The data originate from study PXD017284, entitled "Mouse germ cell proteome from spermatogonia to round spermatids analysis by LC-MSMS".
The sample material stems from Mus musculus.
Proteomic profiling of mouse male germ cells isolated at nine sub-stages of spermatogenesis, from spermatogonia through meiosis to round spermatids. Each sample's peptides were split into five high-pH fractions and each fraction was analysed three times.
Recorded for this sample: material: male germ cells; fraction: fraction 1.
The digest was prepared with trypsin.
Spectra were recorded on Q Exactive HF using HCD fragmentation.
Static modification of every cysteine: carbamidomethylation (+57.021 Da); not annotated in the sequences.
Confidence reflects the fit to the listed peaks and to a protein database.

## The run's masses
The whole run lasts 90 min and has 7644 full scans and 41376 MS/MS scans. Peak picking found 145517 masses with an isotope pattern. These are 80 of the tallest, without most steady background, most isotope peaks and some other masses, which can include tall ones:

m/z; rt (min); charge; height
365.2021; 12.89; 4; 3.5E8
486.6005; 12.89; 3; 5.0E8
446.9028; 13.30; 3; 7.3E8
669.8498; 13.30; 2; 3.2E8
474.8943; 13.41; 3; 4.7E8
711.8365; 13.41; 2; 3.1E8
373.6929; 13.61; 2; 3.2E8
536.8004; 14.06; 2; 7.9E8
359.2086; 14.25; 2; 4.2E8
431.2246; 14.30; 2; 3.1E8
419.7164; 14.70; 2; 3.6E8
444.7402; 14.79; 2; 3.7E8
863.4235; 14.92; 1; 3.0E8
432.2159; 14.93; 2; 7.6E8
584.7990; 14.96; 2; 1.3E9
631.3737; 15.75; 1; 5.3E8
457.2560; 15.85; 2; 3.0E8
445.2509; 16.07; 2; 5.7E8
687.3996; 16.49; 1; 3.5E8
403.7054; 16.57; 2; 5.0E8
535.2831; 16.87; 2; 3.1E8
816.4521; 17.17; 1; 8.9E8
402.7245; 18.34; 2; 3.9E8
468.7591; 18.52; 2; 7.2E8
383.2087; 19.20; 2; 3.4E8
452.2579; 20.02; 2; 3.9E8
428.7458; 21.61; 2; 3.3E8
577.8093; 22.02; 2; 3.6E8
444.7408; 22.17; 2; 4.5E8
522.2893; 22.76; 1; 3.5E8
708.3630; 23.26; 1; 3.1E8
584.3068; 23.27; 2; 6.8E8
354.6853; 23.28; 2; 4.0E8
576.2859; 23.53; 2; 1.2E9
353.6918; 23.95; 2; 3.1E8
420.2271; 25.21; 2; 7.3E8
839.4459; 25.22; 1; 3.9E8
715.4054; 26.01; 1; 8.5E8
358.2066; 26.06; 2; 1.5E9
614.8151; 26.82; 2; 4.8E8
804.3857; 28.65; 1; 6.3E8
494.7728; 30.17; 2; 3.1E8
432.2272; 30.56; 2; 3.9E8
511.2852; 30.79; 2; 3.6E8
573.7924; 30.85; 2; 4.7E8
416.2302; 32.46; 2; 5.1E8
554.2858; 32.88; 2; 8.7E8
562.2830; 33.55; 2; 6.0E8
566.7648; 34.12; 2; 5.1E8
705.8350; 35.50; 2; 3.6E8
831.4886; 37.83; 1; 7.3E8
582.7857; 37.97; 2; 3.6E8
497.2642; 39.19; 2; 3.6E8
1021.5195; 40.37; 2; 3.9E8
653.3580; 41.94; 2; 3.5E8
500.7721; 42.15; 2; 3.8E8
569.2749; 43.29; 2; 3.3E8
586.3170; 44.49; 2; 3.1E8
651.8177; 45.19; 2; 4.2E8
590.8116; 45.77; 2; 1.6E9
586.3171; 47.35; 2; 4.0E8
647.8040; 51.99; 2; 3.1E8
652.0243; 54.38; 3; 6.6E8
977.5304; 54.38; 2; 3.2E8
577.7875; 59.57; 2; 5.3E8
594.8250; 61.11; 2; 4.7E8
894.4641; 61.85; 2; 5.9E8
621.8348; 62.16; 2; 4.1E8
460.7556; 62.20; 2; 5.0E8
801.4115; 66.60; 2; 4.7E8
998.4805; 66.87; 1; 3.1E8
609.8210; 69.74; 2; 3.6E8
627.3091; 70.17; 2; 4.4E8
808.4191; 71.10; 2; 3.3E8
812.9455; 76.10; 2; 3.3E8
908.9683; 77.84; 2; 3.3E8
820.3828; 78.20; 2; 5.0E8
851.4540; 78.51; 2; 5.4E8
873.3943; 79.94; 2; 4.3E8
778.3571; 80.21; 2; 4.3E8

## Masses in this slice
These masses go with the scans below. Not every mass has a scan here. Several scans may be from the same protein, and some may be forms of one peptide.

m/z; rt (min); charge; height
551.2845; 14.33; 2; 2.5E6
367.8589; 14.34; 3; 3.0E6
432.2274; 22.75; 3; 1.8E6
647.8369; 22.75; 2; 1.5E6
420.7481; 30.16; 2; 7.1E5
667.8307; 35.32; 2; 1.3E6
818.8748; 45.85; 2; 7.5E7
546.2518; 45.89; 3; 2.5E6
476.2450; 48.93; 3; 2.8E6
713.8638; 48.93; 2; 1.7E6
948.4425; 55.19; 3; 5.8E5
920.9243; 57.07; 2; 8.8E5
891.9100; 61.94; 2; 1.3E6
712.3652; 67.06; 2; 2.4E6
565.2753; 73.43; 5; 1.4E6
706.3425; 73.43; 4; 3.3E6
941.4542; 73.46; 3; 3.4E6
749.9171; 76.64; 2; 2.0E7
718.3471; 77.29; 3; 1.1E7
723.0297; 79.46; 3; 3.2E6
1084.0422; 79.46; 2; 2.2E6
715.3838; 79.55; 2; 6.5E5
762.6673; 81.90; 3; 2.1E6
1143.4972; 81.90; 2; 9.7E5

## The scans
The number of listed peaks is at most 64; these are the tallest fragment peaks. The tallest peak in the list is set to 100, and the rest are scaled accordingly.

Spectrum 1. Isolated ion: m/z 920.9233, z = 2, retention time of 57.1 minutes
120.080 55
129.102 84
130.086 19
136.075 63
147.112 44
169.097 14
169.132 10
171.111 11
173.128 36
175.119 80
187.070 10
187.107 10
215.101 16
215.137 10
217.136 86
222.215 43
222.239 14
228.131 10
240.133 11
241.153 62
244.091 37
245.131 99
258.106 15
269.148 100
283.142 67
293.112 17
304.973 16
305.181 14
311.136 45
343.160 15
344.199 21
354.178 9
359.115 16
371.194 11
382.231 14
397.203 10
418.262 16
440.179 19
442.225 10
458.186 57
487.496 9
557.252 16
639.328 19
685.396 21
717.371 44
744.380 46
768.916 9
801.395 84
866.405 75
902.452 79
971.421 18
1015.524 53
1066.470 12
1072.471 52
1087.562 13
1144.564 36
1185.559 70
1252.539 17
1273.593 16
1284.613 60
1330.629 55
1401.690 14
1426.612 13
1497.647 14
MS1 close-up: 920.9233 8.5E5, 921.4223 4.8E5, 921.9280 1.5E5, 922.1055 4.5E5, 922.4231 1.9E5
Peptide: FYEAGEELTGPGAMAAAR
Probability: 99%
Protein: Probable fibrosin-1 (Fbrs, Q8R089)
Assignments:
imm F	120.080
imm Y	136.075
y1	175.119
int(EAG)	258.106
a2	283.142
b2	311.136
y4-NH3	371.194
b3	440.179
y8	744.380
y9	801.395
y10	902.452
y11	1015.524
y12	1144.564
y13	1273.593
y14	1330.629
y15	1401.690

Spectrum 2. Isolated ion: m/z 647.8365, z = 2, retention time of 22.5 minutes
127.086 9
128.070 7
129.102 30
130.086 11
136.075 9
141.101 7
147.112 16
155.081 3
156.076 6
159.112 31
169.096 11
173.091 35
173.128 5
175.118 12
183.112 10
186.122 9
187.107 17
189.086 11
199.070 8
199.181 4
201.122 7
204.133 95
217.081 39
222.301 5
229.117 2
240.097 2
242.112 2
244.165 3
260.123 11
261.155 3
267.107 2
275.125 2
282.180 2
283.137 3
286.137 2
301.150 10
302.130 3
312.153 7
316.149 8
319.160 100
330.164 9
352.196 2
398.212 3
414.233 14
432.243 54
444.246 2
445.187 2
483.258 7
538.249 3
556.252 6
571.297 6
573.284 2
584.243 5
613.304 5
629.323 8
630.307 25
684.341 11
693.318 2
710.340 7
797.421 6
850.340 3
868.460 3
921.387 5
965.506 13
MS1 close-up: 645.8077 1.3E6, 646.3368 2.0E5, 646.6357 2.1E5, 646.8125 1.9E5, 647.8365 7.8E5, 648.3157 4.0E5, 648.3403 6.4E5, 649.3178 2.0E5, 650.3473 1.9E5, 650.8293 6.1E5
Peptide: LSEPAIATNHNK
Probability: 99%
Protein: Ubiquitin carboxyl-terminal hydrolase 34 (Usp34, Q6ZQ93)
Assignments:
y1-H2O	129.102
y1-NH3	130.086
y1	147.112
a2	173.128
b2-H2O	183.112
b2	201.122
y2	261.155
b3-H2O	312.153
b3	330.164
y3	398.212
y9 2+	483.258
y5	613.304
y6	684.341
y7	797.421
y8	868.460
y9	965.506

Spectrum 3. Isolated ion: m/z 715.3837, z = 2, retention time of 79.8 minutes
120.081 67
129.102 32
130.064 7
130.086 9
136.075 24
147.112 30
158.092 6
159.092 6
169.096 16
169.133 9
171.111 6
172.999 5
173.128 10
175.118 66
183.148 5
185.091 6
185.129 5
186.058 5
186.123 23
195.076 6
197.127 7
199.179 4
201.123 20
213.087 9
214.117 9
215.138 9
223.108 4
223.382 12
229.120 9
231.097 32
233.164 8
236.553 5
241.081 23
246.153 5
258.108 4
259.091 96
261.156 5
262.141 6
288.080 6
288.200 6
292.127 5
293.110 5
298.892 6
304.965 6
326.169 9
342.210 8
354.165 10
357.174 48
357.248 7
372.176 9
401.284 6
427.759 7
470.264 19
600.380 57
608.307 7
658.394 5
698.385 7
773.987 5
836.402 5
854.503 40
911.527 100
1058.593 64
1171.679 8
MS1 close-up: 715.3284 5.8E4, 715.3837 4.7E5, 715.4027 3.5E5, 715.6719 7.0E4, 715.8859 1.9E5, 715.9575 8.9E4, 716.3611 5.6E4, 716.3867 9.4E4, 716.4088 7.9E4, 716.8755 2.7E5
Peptide: EEIFGPVQEILR
Probability: 99%
Protein: Retinal dehydrogenase 2 (Aldh1a2, Q62148)
Assignments:
imm F	120.081
y1-NH3	158.092
int(PV-CO)	169.133
y1	175.118
int(PV)	197.127
a2	231.097
int(IF-CO)	233.164
b2-H2O	241.081
int(QE)	258.108
b2	259.091
int(IF)	261.156
y2	288.200
b3-H2O	354.165
int(VQE)	357.174
b3	372.176
y3	401.284
y7 2+	427.759
y5	658.394
y7	854.503
y8	911.527
y9	1058.593
y10	1171.679

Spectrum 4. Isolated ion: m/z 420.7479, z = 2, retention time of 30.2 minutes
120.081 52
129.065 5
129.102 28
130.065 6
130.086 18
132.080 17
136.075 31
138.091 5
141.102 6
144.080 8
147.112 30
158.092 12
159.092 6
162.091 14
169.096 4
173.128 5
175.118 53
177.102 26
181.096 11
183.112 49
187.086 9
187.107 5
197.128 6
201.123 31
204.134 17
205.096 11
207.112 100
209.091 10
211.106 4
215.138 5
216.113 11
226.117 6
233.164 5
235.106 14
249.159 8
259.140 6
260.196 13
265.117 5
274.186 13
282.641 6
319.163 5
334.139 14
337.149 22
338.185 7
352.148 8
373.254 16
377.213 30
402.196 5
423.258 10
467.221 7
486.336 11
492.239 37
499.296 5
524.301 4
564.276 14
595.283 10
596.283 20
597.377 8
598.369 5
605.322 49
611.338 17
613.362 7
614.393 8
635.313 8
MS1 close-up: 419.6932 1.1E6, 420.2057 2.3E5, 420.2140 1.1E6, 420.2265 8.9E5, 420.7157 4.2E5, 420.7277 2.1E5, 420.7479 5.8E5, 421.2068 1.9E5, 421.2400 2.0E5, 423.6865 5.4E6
Peptide: EPQLVVR
Probability: 99%
Protein: Alpha-ketoglutarate-dependent dioxygenase alkB homolog 3 (Alkbh3, Q8K1E6)
Assignments:
y1-NH3	158.092
y1	175.118
b2-H2O	209.091
y2	274.186
b3-H2O	337.149
y3	373.254
y4	486.336
y5	614.393

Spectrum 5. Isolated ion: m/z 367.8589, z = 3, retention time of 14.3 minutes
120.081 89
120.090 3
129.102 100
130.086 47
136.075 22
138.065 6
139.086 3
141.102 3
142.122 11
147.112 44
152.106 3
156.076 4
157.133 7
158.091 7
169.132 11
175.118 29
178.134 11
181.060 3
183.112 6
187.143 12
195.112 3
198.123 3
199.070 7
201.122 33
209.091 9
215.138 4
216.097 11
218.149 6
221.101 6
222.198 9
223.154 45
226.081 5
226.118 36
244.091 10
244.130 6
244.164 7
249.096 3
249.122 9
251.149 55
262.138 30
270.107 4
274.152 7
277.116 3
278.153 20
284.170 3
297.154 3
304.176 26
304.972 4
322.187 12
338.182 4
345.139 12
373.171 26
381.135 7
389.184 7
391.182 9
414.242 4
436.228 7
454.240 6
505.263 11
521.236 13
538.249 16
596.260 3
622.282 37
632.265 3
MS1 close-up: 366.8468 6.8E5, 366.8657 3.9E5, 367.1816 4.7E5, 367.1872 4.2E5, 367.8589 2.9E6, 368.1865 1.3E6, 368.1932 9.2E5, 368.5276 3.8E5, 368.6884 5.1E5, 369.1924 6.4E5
Peptide: HLANKFEDK
Probability: 99%
Protein: Protein disulfide-isomerase A3 (Pdia3, P27773)
Assignments:
imm F	120.081
y1-H2O	129.102
y1-NH3	130.086
y1	147.112
a2	223.154
y2-H2O	244.130
int(FE-CO)	249.122
b2	251.149
y2	262.138
b5-NH3 2+	274.152
int(FE)	277.116
b3-H2O	304.176
b3	322.187
y3-H2O	373.171
y3	391.182
b4	436.228
y4	538.249

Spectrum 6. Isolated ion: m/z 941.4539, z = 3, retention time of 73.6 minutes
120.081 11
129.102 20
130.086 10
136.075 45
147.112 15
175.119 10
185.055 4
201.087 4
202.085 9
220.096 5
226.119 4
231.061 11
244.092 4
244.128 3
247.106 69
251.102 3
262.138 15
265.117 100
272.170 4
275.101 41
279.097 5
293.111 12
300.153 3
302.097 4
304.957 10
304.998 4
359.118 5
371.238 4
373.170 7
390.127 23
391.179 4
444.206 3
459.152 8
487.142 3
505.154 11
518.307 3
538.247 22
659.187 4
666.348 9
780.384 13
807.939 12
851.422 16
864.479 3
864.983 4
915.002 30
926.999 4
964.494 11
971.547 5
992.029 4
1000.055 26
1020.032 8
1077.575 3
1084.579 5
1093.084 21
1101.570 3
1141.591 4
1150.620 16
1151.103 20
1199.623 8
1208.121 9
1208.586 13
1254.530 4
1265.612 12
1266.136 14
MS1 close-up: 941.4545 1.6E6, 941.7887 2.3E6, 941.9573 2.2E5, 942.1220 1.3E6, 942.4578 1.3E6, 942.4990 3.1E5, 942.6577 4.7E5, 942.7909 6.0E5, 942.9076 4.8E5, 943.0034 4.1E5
Relative to scan 5, this peptide measures about 1720.78 Da heavier. Shared peaks include that scan's y1, y2, y3 and y4.
Peptide: EYDDN(+0.98)GEGITIFRPLHLANKFEDK
Probability: 90%
Protein: Protein disulfide-isomerase A3 (Pdia3, P27773)
Assignments:
imm F	120.081
y1-H2O	129.102
y1-NH3	130.086
imm Y	136.075
y1	147.112
int(DD)	231.061
int(GEG)	244.092
y2-H2O	244.128
int(YD-CO)	251.102
y2	262.138
a2	265.117
b2-H2O	275.101
int(YD)	279.097
b2	293.111
int(EGI)	300.153
int(N(+0.98)GE)	302.097
int(N(+0.98)GEG)	359.118
y3-H2O	373.170
b3-H2O	390.127
y3	391.179
b4-H2O	505.154
int(TIFR)	518.307
y4	538.247
y5	666.348
y6	780.384
y13 2+	807.939
y7	851.422
y14 2+	864.479
y14 2+ isotope	864.983
y15 2+	915.002
y8	964.494
y16 2+	971.547
y17 2+	1000.055
y19-NH3 2+	1084.579
y19 2+	1093.084
y9	1101.570
y20-H2O 2+	1141.591
y21 2+	1208.121
y22 2+	1265.612

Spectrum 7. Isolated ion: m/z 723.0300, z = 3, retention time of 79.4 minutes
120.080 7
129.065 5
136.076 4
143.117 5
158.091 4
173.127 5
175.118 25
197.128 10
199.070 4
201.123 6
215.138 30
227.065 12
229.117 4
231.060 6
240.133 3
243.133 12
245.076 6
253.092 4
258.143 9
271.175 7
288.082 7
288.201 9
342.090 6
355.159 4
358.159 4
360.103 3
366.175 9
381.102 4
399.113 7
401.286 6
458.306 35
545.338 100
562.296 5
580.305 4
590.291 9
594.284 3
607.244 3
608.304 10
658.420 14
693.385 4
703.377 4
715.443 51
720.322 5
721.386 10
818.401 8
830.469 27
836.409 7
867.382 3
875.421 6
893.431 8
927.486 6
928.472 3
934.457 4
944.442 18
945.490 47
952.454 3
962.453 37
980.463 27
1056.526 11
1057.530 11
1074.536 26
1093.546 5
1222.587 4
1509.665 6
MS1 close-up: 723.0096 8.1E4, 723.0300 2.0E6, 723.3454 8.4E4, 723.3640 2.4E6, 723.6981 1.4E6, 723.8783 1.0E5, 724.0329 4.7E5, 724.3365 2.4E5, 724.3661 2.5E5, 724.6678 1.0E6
Peptide: EILDHLDGSIEDDGLSGLLR
Probability: 99%
Protein: Ubiquitin carboxyl-terminal hydrolase 34 (Usp34, Q6ZQ93)
Assignments:
y1-NH3	158.091
int(SI-CO)	173.127
y1	175.118
int(SI)	201.123
a2	215.138
int(ED-H2O)	227.065
int(LD)	229.117
int(DD)	231.060
int(GSI-H2O)	240.133
b2	243.133
int(ED)	245.076
int(DH)	253.092
int(GSI)	258.143
y2-NH3	271.175
int(DDG)	288.082
y2	288.201
int(EDD-H2O)	342.090
int(IED)	358.159
int(EDD)	360.103
int(LDH)	366.175
y3	401.286
y4	458.306
y5	545.338
a5	580.305
b5-H2O	590.291
b5	608.304
y6	658.420
a6	693.385
b6-H2O	703.377
y7	715.443
b6	721.386
b7-H2O	818.401
y8	830.469
b7	836.409
b8-H2O	875.421
b8	893.431
y9-H2O	927.486
y9-NH3	928.472
y9	945.490
b9-H2O	962.453
b9	980.463
y10-H2O	1056.526
y10-H2O isotope	1057.530
y10	1074.536
b10	1093.546
b11	1222.587
b14	1509.665

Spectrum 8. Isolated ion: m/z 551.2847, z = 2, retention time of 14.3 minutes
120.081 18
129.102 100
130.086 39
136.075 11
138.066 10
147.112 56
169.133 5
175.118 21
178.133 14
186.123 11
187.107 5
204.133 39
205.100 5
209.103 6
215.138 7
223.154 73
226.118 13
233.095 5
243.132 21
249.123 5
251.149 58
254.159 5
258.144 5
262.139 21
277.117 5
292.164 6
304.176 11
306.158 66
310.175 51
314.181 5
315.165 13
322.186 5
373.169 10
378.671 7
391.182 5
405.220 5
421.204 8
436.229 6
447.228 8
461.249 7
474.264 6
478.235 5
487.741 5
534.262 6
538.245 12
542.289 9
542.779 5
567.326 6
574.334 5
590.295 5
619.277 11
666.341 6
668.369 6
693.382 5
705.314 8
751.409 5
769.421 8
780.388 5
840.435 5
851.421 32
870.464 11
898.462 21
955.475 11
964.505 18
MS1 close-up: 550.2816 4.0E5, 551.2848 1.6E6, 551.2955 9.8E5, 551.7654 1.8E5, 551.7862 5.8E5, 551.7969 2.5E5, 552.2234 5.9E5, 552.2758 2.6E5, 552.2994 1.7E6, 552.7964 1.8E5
Same neutral mass as scan 5, at another charge and at about the same time. Shared peaks include scan 5's b2, b3, b4, y1, y2, y3 and y4.
Peptide: HLANKFEDK
Probability: 99%
Protein: Protein disulfide-isomerase A3 (Pdia3, P27773)
Assignments:
imm F	120.081
y1-H2O	129.102
y1-NH3	130.086
y1	147.112
a2	223.154
int(FE-CO)	249.123
b2	251.149
y2	262.139
int(FE)	277.117
b3-H2O	304.176
int(ANK)	314.181
b3	322.186
y3-H2O	373.169
y3	391.182
b4	436.229
int(ANKF)	461.249
b8 2+	478.235
y4	538.245
precursor-NH3 2+	542.779
y5	666.341
b6-H2O	693.382
y6	780.388
b7	840.435
y7	851.421
y8	964.505

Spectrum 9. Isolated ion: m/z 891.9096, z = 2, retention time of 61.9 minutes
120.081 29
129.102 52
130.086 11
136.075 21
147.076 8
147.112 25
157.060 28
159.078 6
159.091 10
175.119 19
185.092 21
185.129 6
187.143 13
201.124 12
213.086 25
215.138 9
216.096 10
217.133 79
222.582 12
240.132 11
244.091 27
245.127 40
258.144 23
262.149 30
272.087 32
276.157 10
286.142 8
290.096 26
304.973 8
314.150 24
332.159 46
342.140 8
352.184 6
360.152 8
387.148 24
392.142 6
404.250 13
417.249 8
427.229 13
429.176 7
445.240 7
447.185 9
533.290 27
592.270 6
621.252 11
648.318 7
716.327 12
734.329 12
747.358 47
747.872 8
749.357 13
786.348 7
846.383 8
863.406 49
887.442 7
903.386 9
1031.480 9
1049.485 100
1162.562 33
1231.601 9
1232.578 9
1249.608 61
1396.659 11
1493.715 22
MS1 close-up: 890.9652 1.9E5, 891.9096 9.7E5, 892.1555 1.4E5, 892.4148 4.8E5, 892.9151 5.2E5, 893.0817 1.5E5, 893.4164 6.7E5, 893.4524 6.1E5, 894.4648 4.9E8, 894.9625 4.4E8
Peptide: SSDPFSLWNTDEKEK
Probability: 99%
Protein: Ubiquitin carboxyl-terminal hydrolase 34 (Usp34, Q6ZQ93)
Assignments:
imm F	120.081
y1-H2O	129.102
y1-NH3	130.086
a2	147.076
y1	147.112
b2-H2O	157.060
imm W	159.091
int(DP-CO)	185.092
int(SL)	201.124
int(DP)	213.086
int(NT)	216.096
int(PF-CO)	217.133
int(PF)	245.127
y2-H2O	258.144
b3-H2O	272.087
y2	276.157
b3	290.096
int(PFS-H2O)	314.150
int(PFS)	332.159
int(DPF)	360.152
b4	387.148
y3	404.250
int(PFSL)	445.240
int(SDPF)	447.185
y4	533.290
b6	621.252
y5	648.318
b7-H2O	716.327
b7	734.329
y12 2+	747.358
y6	749.357
y7-NH3	846.383
y7	863.406
y8-H2O	1031.480
y8	1049.485
y9	1162.562
y10-H2O	1231.601
y10-NH3	1232.578
y10	1249.608
y11	1396.659
y12	1493.715

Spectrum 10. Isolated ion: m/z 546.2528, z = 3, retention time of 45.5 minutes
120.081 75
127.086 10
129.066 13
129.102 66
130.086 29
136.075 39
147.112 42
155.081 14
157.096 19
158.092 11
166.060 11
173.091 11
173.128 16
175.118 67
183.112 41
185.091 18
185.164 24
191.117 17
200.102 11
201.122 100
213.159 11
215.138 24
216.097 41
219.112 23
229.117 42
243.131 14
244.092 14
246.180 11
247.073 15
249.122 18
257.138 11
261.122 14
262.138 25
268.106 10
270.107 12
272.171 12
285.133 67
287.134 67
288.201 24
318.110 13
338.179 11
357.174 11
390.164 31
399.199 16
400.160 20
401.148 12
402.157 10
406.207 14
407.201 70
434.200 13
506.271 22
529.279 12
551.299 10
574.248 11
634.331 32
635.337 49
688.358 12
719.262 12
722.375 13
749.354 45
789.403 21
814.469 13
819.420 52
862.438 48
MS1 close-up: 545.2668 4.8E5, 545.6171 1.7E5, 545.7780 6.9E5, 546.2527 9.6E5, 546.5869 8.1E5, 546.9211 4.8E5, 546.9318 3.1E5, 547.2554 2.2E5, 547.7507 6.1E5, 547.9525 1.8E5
Peptide: MDATANDVPSPYEVK
Probability: 99%
Protein: Protein disulfide-isomerase A3 (Pdia3, P27773)
Assignments:
y1-H2O	129.102
y1-NH3	130.086
imm Y	136.075
y1	147.112
y2	246.180
b2	247.073
b3	318.110
b4-H2O	401.148
y5	635.337
b7	719.262
y6	722.375
y7	819.420

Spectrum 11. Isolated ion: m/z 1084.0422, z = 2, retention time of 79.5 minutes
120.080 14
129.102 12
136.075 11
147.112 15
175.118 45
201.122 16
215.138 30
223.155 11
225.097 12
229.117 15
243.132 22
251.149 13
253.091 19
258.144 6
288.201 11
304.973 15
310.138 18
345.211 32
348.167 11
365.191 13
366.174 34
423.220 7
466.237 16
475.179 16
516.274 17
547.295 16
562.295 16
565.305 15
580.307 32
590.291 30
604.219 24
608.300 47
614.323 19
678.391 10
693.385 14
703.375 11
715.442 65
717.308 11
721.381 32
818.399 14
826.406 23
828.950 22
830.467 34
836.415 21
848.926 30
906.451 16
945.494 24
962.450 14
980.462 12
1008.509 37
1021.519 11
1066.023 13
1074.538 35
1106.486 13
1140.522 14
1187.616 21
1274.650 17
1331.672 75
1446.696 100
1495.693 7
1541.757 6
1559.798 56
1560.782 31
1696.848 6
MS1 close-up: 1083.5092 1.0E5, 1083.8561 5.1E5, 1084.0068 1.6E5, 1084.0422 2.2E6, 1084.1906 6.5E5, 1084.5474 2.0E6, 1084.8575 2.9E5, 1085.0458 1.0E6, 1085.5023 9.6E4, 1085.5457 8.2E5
Same neutral mass as scan 7, at another charge and at about the same time. Shared peaks include scan 7's b7, b9, y1, y2, y7, y8, y9 and y10.
Peptide: EILDHLDGSIEDDGLSGLLR
Probability: 99%
Protein: Ubiquitin carboxyl-terminal hydrolase 34 (Usp34, Q6ZQ93)
Assignments:
y1	175.118
int(SI)	201.122
a2	215.138
int(HL-CO)	223.155
int(DH-CO)	225.097
int(LD)	229.117
b2	243.132
int(HL)	251.149
int(DH)	253.091
int(GSI)	258.144
y2	288.201
int(LDH)	366.174
a5	580.307
b5-H2O	590.291
b5	608.300
a6	693.385
b6-H2O	703.375
y7	715.442
b6	721.381
b7-H2O	818.399
y8	830.467
b7	836.415
y16 2+	848.926
y9	945.494
b9-H2O	962.450
b9	980.462
y10	1074.538
y11	1187.616
y12	1274.650
y13	1331.672
y14	1446.696
y15-H2O	1541.757
y15	1559.798
y16	1696.848

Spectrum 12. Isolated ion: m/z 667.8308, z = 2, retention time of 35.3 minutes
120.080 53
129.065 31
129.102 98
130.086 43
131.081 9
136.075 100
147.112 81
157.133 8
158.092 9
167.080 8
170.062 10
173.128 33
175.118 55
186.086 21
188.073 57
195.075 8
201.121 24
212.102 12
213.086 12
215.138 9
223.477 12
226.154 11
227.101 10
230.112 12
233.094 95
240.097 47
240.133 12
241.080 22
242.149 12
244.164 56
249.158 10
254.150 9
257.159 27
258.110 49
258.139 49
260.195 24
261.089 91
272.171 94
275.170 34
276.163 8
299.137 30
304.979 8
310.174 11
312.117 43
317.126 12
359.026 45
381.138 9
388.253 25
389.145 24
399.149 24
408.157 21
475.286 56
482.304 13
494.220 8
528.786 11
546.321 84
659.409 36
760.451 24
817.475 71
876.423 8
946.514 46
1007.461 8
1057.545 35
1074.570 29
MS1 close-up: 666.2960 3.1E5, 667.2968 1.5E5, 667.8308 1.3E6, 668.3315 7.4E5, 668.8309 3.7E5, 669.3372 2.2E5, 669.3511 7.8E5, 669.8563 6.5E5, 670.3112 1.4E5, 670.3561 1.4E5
Peptide: MEQEGTIASLQK
Probability: 99%
Protein: Centrosomal protein of 70 kDa (Cep70, Q6IQY5)
Assignments:
y1-H2O	129.102
y1-NH3	130.086
y1	147.112
a2	233.094
y2-H2O	257.159
b2	261.089
y2	275.170
y3	388.253
b3	389.145
y4	475.286
y10-H2O 2+	528.786
y5	546.321
y6	659.409
y7	760.451
y8	817.475
y9	946.514
y10-NH3	1057.545
y10	1074.570

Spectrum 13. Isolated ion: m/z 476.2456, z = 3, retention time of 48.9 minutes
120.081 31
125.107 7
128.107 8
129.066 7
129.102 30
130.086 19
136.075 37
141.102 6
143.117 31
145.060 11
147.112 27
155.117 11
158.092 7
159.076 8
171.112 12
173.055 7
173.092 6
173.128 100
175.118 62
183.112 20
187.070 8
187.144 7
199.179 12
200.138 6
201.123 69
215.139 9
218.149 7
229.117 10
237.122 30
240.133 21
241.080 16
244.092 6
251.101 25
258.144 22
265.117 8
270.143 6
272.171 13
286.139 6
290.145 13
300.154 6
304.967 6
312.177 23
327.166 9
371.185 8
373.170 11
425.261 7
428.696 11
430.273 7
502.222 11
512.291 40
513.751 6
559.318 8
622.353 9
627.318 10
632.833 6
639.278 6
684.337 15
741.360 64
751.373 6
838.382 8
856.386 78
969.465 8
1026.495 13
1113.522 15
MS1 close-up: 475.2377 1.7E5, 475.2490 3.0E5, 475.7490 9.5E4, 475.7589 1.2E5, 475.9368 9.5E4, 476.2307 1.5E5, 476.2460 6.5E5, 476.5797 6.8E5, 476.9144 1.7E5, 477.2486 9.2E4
Peptide: LSLSGLDGGDSIHR
Probability: 99%
Protein: Ubiquitin carboxyl-terminal hydrolase 34 (Usp34, Q6ZQ93)
Assignments:
int(GL-CO)	143.117
int(SG)	145.060
y1-NH3	158.092
int(GL)	171.112
int(DG)	173.055
a2	173.128
y1	175.118
b2-H2O	183.112
b2	201.123
int(LD)	229.117
int(LSG-H2O)	240.133
int(LSG)	258.144
int(GLD)	286.139
y2	312.177
y7 2+	371.185
int(SGLD)	373.170
y3	425.261
y8 2+	428.696
y4	512.291
y10 2+	513.751
y5	627.318
y6	684.337
y7	741.360
y8-H2O	838.382
y8	856.386
y9	969.465
y10	1026.495
y11	1113.522

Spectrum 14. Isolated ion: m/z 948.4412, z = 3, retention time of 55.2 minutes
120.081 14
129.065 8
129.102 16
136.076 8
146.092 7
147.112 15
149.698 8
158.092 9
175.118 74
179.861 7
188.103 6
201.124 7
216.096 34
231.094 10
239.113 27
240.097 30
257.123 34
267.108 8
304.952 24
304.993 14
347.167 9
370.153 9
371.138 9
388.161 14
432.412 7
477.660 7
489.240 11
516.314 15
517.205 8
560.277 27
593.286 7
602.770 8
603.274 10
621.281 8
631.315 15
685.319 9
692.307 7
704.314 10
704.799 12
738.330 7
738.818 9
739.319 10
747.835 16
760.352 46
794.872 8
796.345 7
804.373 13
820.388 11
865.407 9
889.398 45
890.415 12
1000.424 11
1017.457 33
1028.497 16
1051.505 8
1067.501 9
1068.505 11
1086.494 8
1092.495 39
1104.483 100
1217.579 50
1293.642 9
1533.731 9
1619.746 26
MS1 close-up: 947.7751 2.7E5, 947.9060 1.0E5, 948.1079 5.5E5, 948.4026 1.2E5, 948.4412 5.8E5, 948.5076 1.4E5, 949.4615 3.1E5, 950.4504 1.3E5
Peptide: QQMLHAQTFHSDSLLSQEEAAAAGDR at M+2
Probability: 99%
Protein: CDP-diacylglycerol--glycerol-3-phosphate 3-phosphatidyltransferase, mitochondrial (Pgs1, Q8BHF7)
Assignments:
imm F	120.081
int(AG)	129.065
y1-NH3	158.092
y1	175.118
int(SQ-CO)	188.103
int(SL)	201.124
int(SQ)	216.096
b2-H2O	239.113
b2-NH3	240.097
b2	257.123
y3	347.167
b3-H2O	370.153
b3-NH3	371.138
b3	388.161
y5	489.240
y6	560.277
b10-NH3 2+	603.274
b5-NH3	621.281
y7	631.315
b12-NH3 2+	704.314
y8	760.352
y9	889.398
y10-NH3	1000.424
y10	1017.457
b9-H2O	1067.501
b9-H2O isotope	1068.505
y11	1104.483
y12	1217.579
y16	1619.746

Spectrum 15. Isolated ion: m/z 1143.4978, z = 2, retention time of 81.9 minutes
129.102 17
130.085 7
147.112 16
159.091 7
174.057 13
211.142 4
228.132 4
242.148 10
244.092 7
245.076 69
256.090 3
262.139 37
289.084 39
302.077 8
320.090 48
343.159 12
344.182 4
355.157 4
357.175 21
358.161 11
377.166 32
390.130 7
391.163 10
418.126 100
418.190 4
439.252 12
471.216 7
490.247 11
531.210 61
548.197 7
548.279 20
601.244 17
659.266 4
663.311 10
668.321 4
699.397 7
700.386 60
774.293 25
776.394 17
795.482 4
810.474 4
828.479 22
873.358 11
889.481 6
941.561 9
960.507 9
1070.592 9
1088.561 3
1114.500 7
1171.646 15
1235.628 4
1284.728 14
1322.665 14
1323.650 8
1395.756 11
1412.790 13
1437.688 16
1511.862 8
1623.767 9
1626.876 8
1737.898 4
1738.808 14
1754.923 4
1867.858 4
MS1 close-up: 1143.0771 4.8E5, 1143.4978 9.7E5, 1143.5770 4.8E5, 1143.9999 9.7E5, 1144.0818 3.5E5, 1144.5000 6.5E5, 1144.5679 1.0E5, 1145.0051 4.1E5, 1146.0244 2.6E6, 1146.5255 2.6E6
Peptide: N(+0.98)GM(+15.99)VEDWDSFQAILDHTYK
Probability: 95%
Protein: Actin-like protein 6A (Actl6a, Q9Z2N8)
Assignments:
y1-H2O	129.102
y1-NH3	130.085
y1	147.112
imm W	159.091
b3-CH4SO	256.090
b3-H2O	302.077
b3	320.090
b4-CH4SO	355.157
b5	548.197
y4	548.279
y5	663.311
y6	776.394
y7	889.481
y8	960.507
y9	1088.561
y10	1235.628
y11	1322.665
y12	1437.688
y13	1623.767
y14	1738.808
y15	1867.858

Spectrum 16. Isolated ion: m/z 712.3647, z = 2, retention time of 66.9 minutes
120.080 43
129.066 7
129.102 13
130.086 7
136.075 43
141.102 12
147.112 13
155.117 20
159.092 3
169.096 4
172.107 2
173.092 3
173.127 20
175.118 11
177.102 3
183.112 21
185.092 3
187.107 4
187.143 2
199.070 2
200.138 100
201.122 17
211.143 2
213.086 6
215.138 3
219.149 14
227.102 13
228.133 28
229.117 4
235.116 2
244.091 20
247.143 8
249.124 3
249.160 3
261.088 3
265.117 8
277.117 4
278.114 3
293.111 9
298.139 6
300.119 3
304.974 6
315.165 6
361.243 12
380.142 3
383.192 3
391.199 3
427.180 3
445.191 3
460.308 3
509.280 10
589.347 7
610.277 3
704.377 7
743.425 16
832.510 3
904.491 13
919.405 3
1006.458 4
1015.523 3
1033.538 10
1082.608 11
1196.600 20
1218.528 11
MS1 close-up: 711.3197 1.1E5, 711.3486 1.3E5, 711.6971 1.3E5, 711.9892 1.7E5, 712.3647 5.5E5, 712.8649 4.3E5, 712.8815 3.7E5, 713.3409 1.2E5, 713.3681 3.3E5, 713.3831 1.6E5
Peptide: NIYESLDEVTIK
Probability: 99%
Protein: Ubiquitin carboxyl-terminal hydrolase 34 (Usp34, Q6ZQ93)
Assignments:
y1-H2O	129.102
y1-NH3	130.086
imm Y	136.075
y1	147.112
int(SL-CO)	173.127
int(SL-H2O)	183.112
int(TI-CO)	187.143
a2	200.138
int(SL)	201.122
int(TI)	215.138
b2	228.133
int(LD)	229.117
int(YE-CO)	265.117
int(YE)	293.111
y3	361.243
int(YES)	380.142
b3	391.199
int(ESLD)	445.191
y4	460.308
y5	589.347
y6	704.377
y8	904.491
y9-H2O	1015.523
y9	1033.538
y10	1196.600

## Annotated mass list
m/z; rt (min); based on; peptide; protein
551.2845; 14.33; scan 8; HLANKFEDK; Pdia3
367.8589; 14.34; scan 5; HLANKFEDK; Pdia3
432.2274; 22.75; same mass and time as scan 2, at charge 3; LSEPAIATNHNK; Usp34
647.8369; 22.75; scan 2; LSEPAIATNHNK; Usp34
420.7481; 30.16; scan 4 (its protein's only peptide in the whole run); EPQLVVR; Alkbh3 (rests on one peptide)
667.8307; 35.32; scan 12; MEQEGTIASLQK; Cep70
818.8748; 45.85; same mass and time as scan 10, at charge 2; MDATANDVPSPYEVK; Pdia3
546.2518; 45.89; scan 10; MDATANDVPSPYEVK; Pdia3
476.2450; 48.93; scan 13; LSLSGLDGGDSIHR; Usp34
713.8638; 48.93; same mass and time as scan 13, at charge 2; LSLSGLDGGDSIHR; Usp34
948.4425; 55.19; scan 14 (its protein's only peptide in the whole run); QQMLHAQTFHSDSLLSQEEAAAAGDR at M+2; Pgs1 (rests on one peptide)
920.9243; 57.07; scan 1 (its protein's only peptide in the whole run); FYEAGEELTGPGAMAAAR; Fbrs (rests on one peptide)
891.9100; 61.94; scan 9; SSDPFSLWNTDEKEK; Usp34
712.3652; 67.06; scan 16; NIYESLDEVTIK; Usp34
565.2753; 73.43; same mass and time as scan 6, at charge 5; EYDDN(+0.98)GEGITIFRPLHLANKFEDK; Pdia3
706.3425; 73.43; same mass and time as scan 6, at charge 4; EYDDN(+0.98)GEGITIFRPLHLANKFEDK; Pdia3
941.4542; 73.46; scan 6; EYDDN(+0.98)GEGITIFRPLHLANKFEDK; Pdia3
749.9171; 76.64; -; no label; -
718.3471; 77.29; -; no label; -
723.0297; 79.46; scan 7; EILDHLDGSIEDDGLSGLLR; Usp34
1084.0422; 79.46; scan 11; EILDHLDGSIEDDGLSGLLR; Usp34
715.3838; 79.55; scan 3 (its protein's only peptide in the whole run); EEIFGPVQEILR; Aldh1a2 (rests on one peptide)
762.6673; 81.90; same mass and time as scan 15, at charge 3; N(+0.98)GM(+15.99)VEDWDSFQAILDHTYK; Actl6a
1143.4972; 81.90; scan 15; N(+0.98)GM(+15.99)VEDWDSFQAILDHTYK; Actl6a

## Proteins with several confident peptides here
- Scans 2, 7, 9, 11, 13 and 16: 5 peptides of Ubiquitin carboxyl-terminal hydrolase 34 (Usp34, Q6ZQ93). These scans cover residues 142-156, 1717-1730, 1810-1829, 2077-2088 and 2824-2835 of its 3582 residues.
- Scans 5, 6, 8 and 10: 3 peptides of Protein disulfide-isomerase A3 (Pdia3, P27773). These scans cover residues 195-218 and 434-448 of its 505 residues.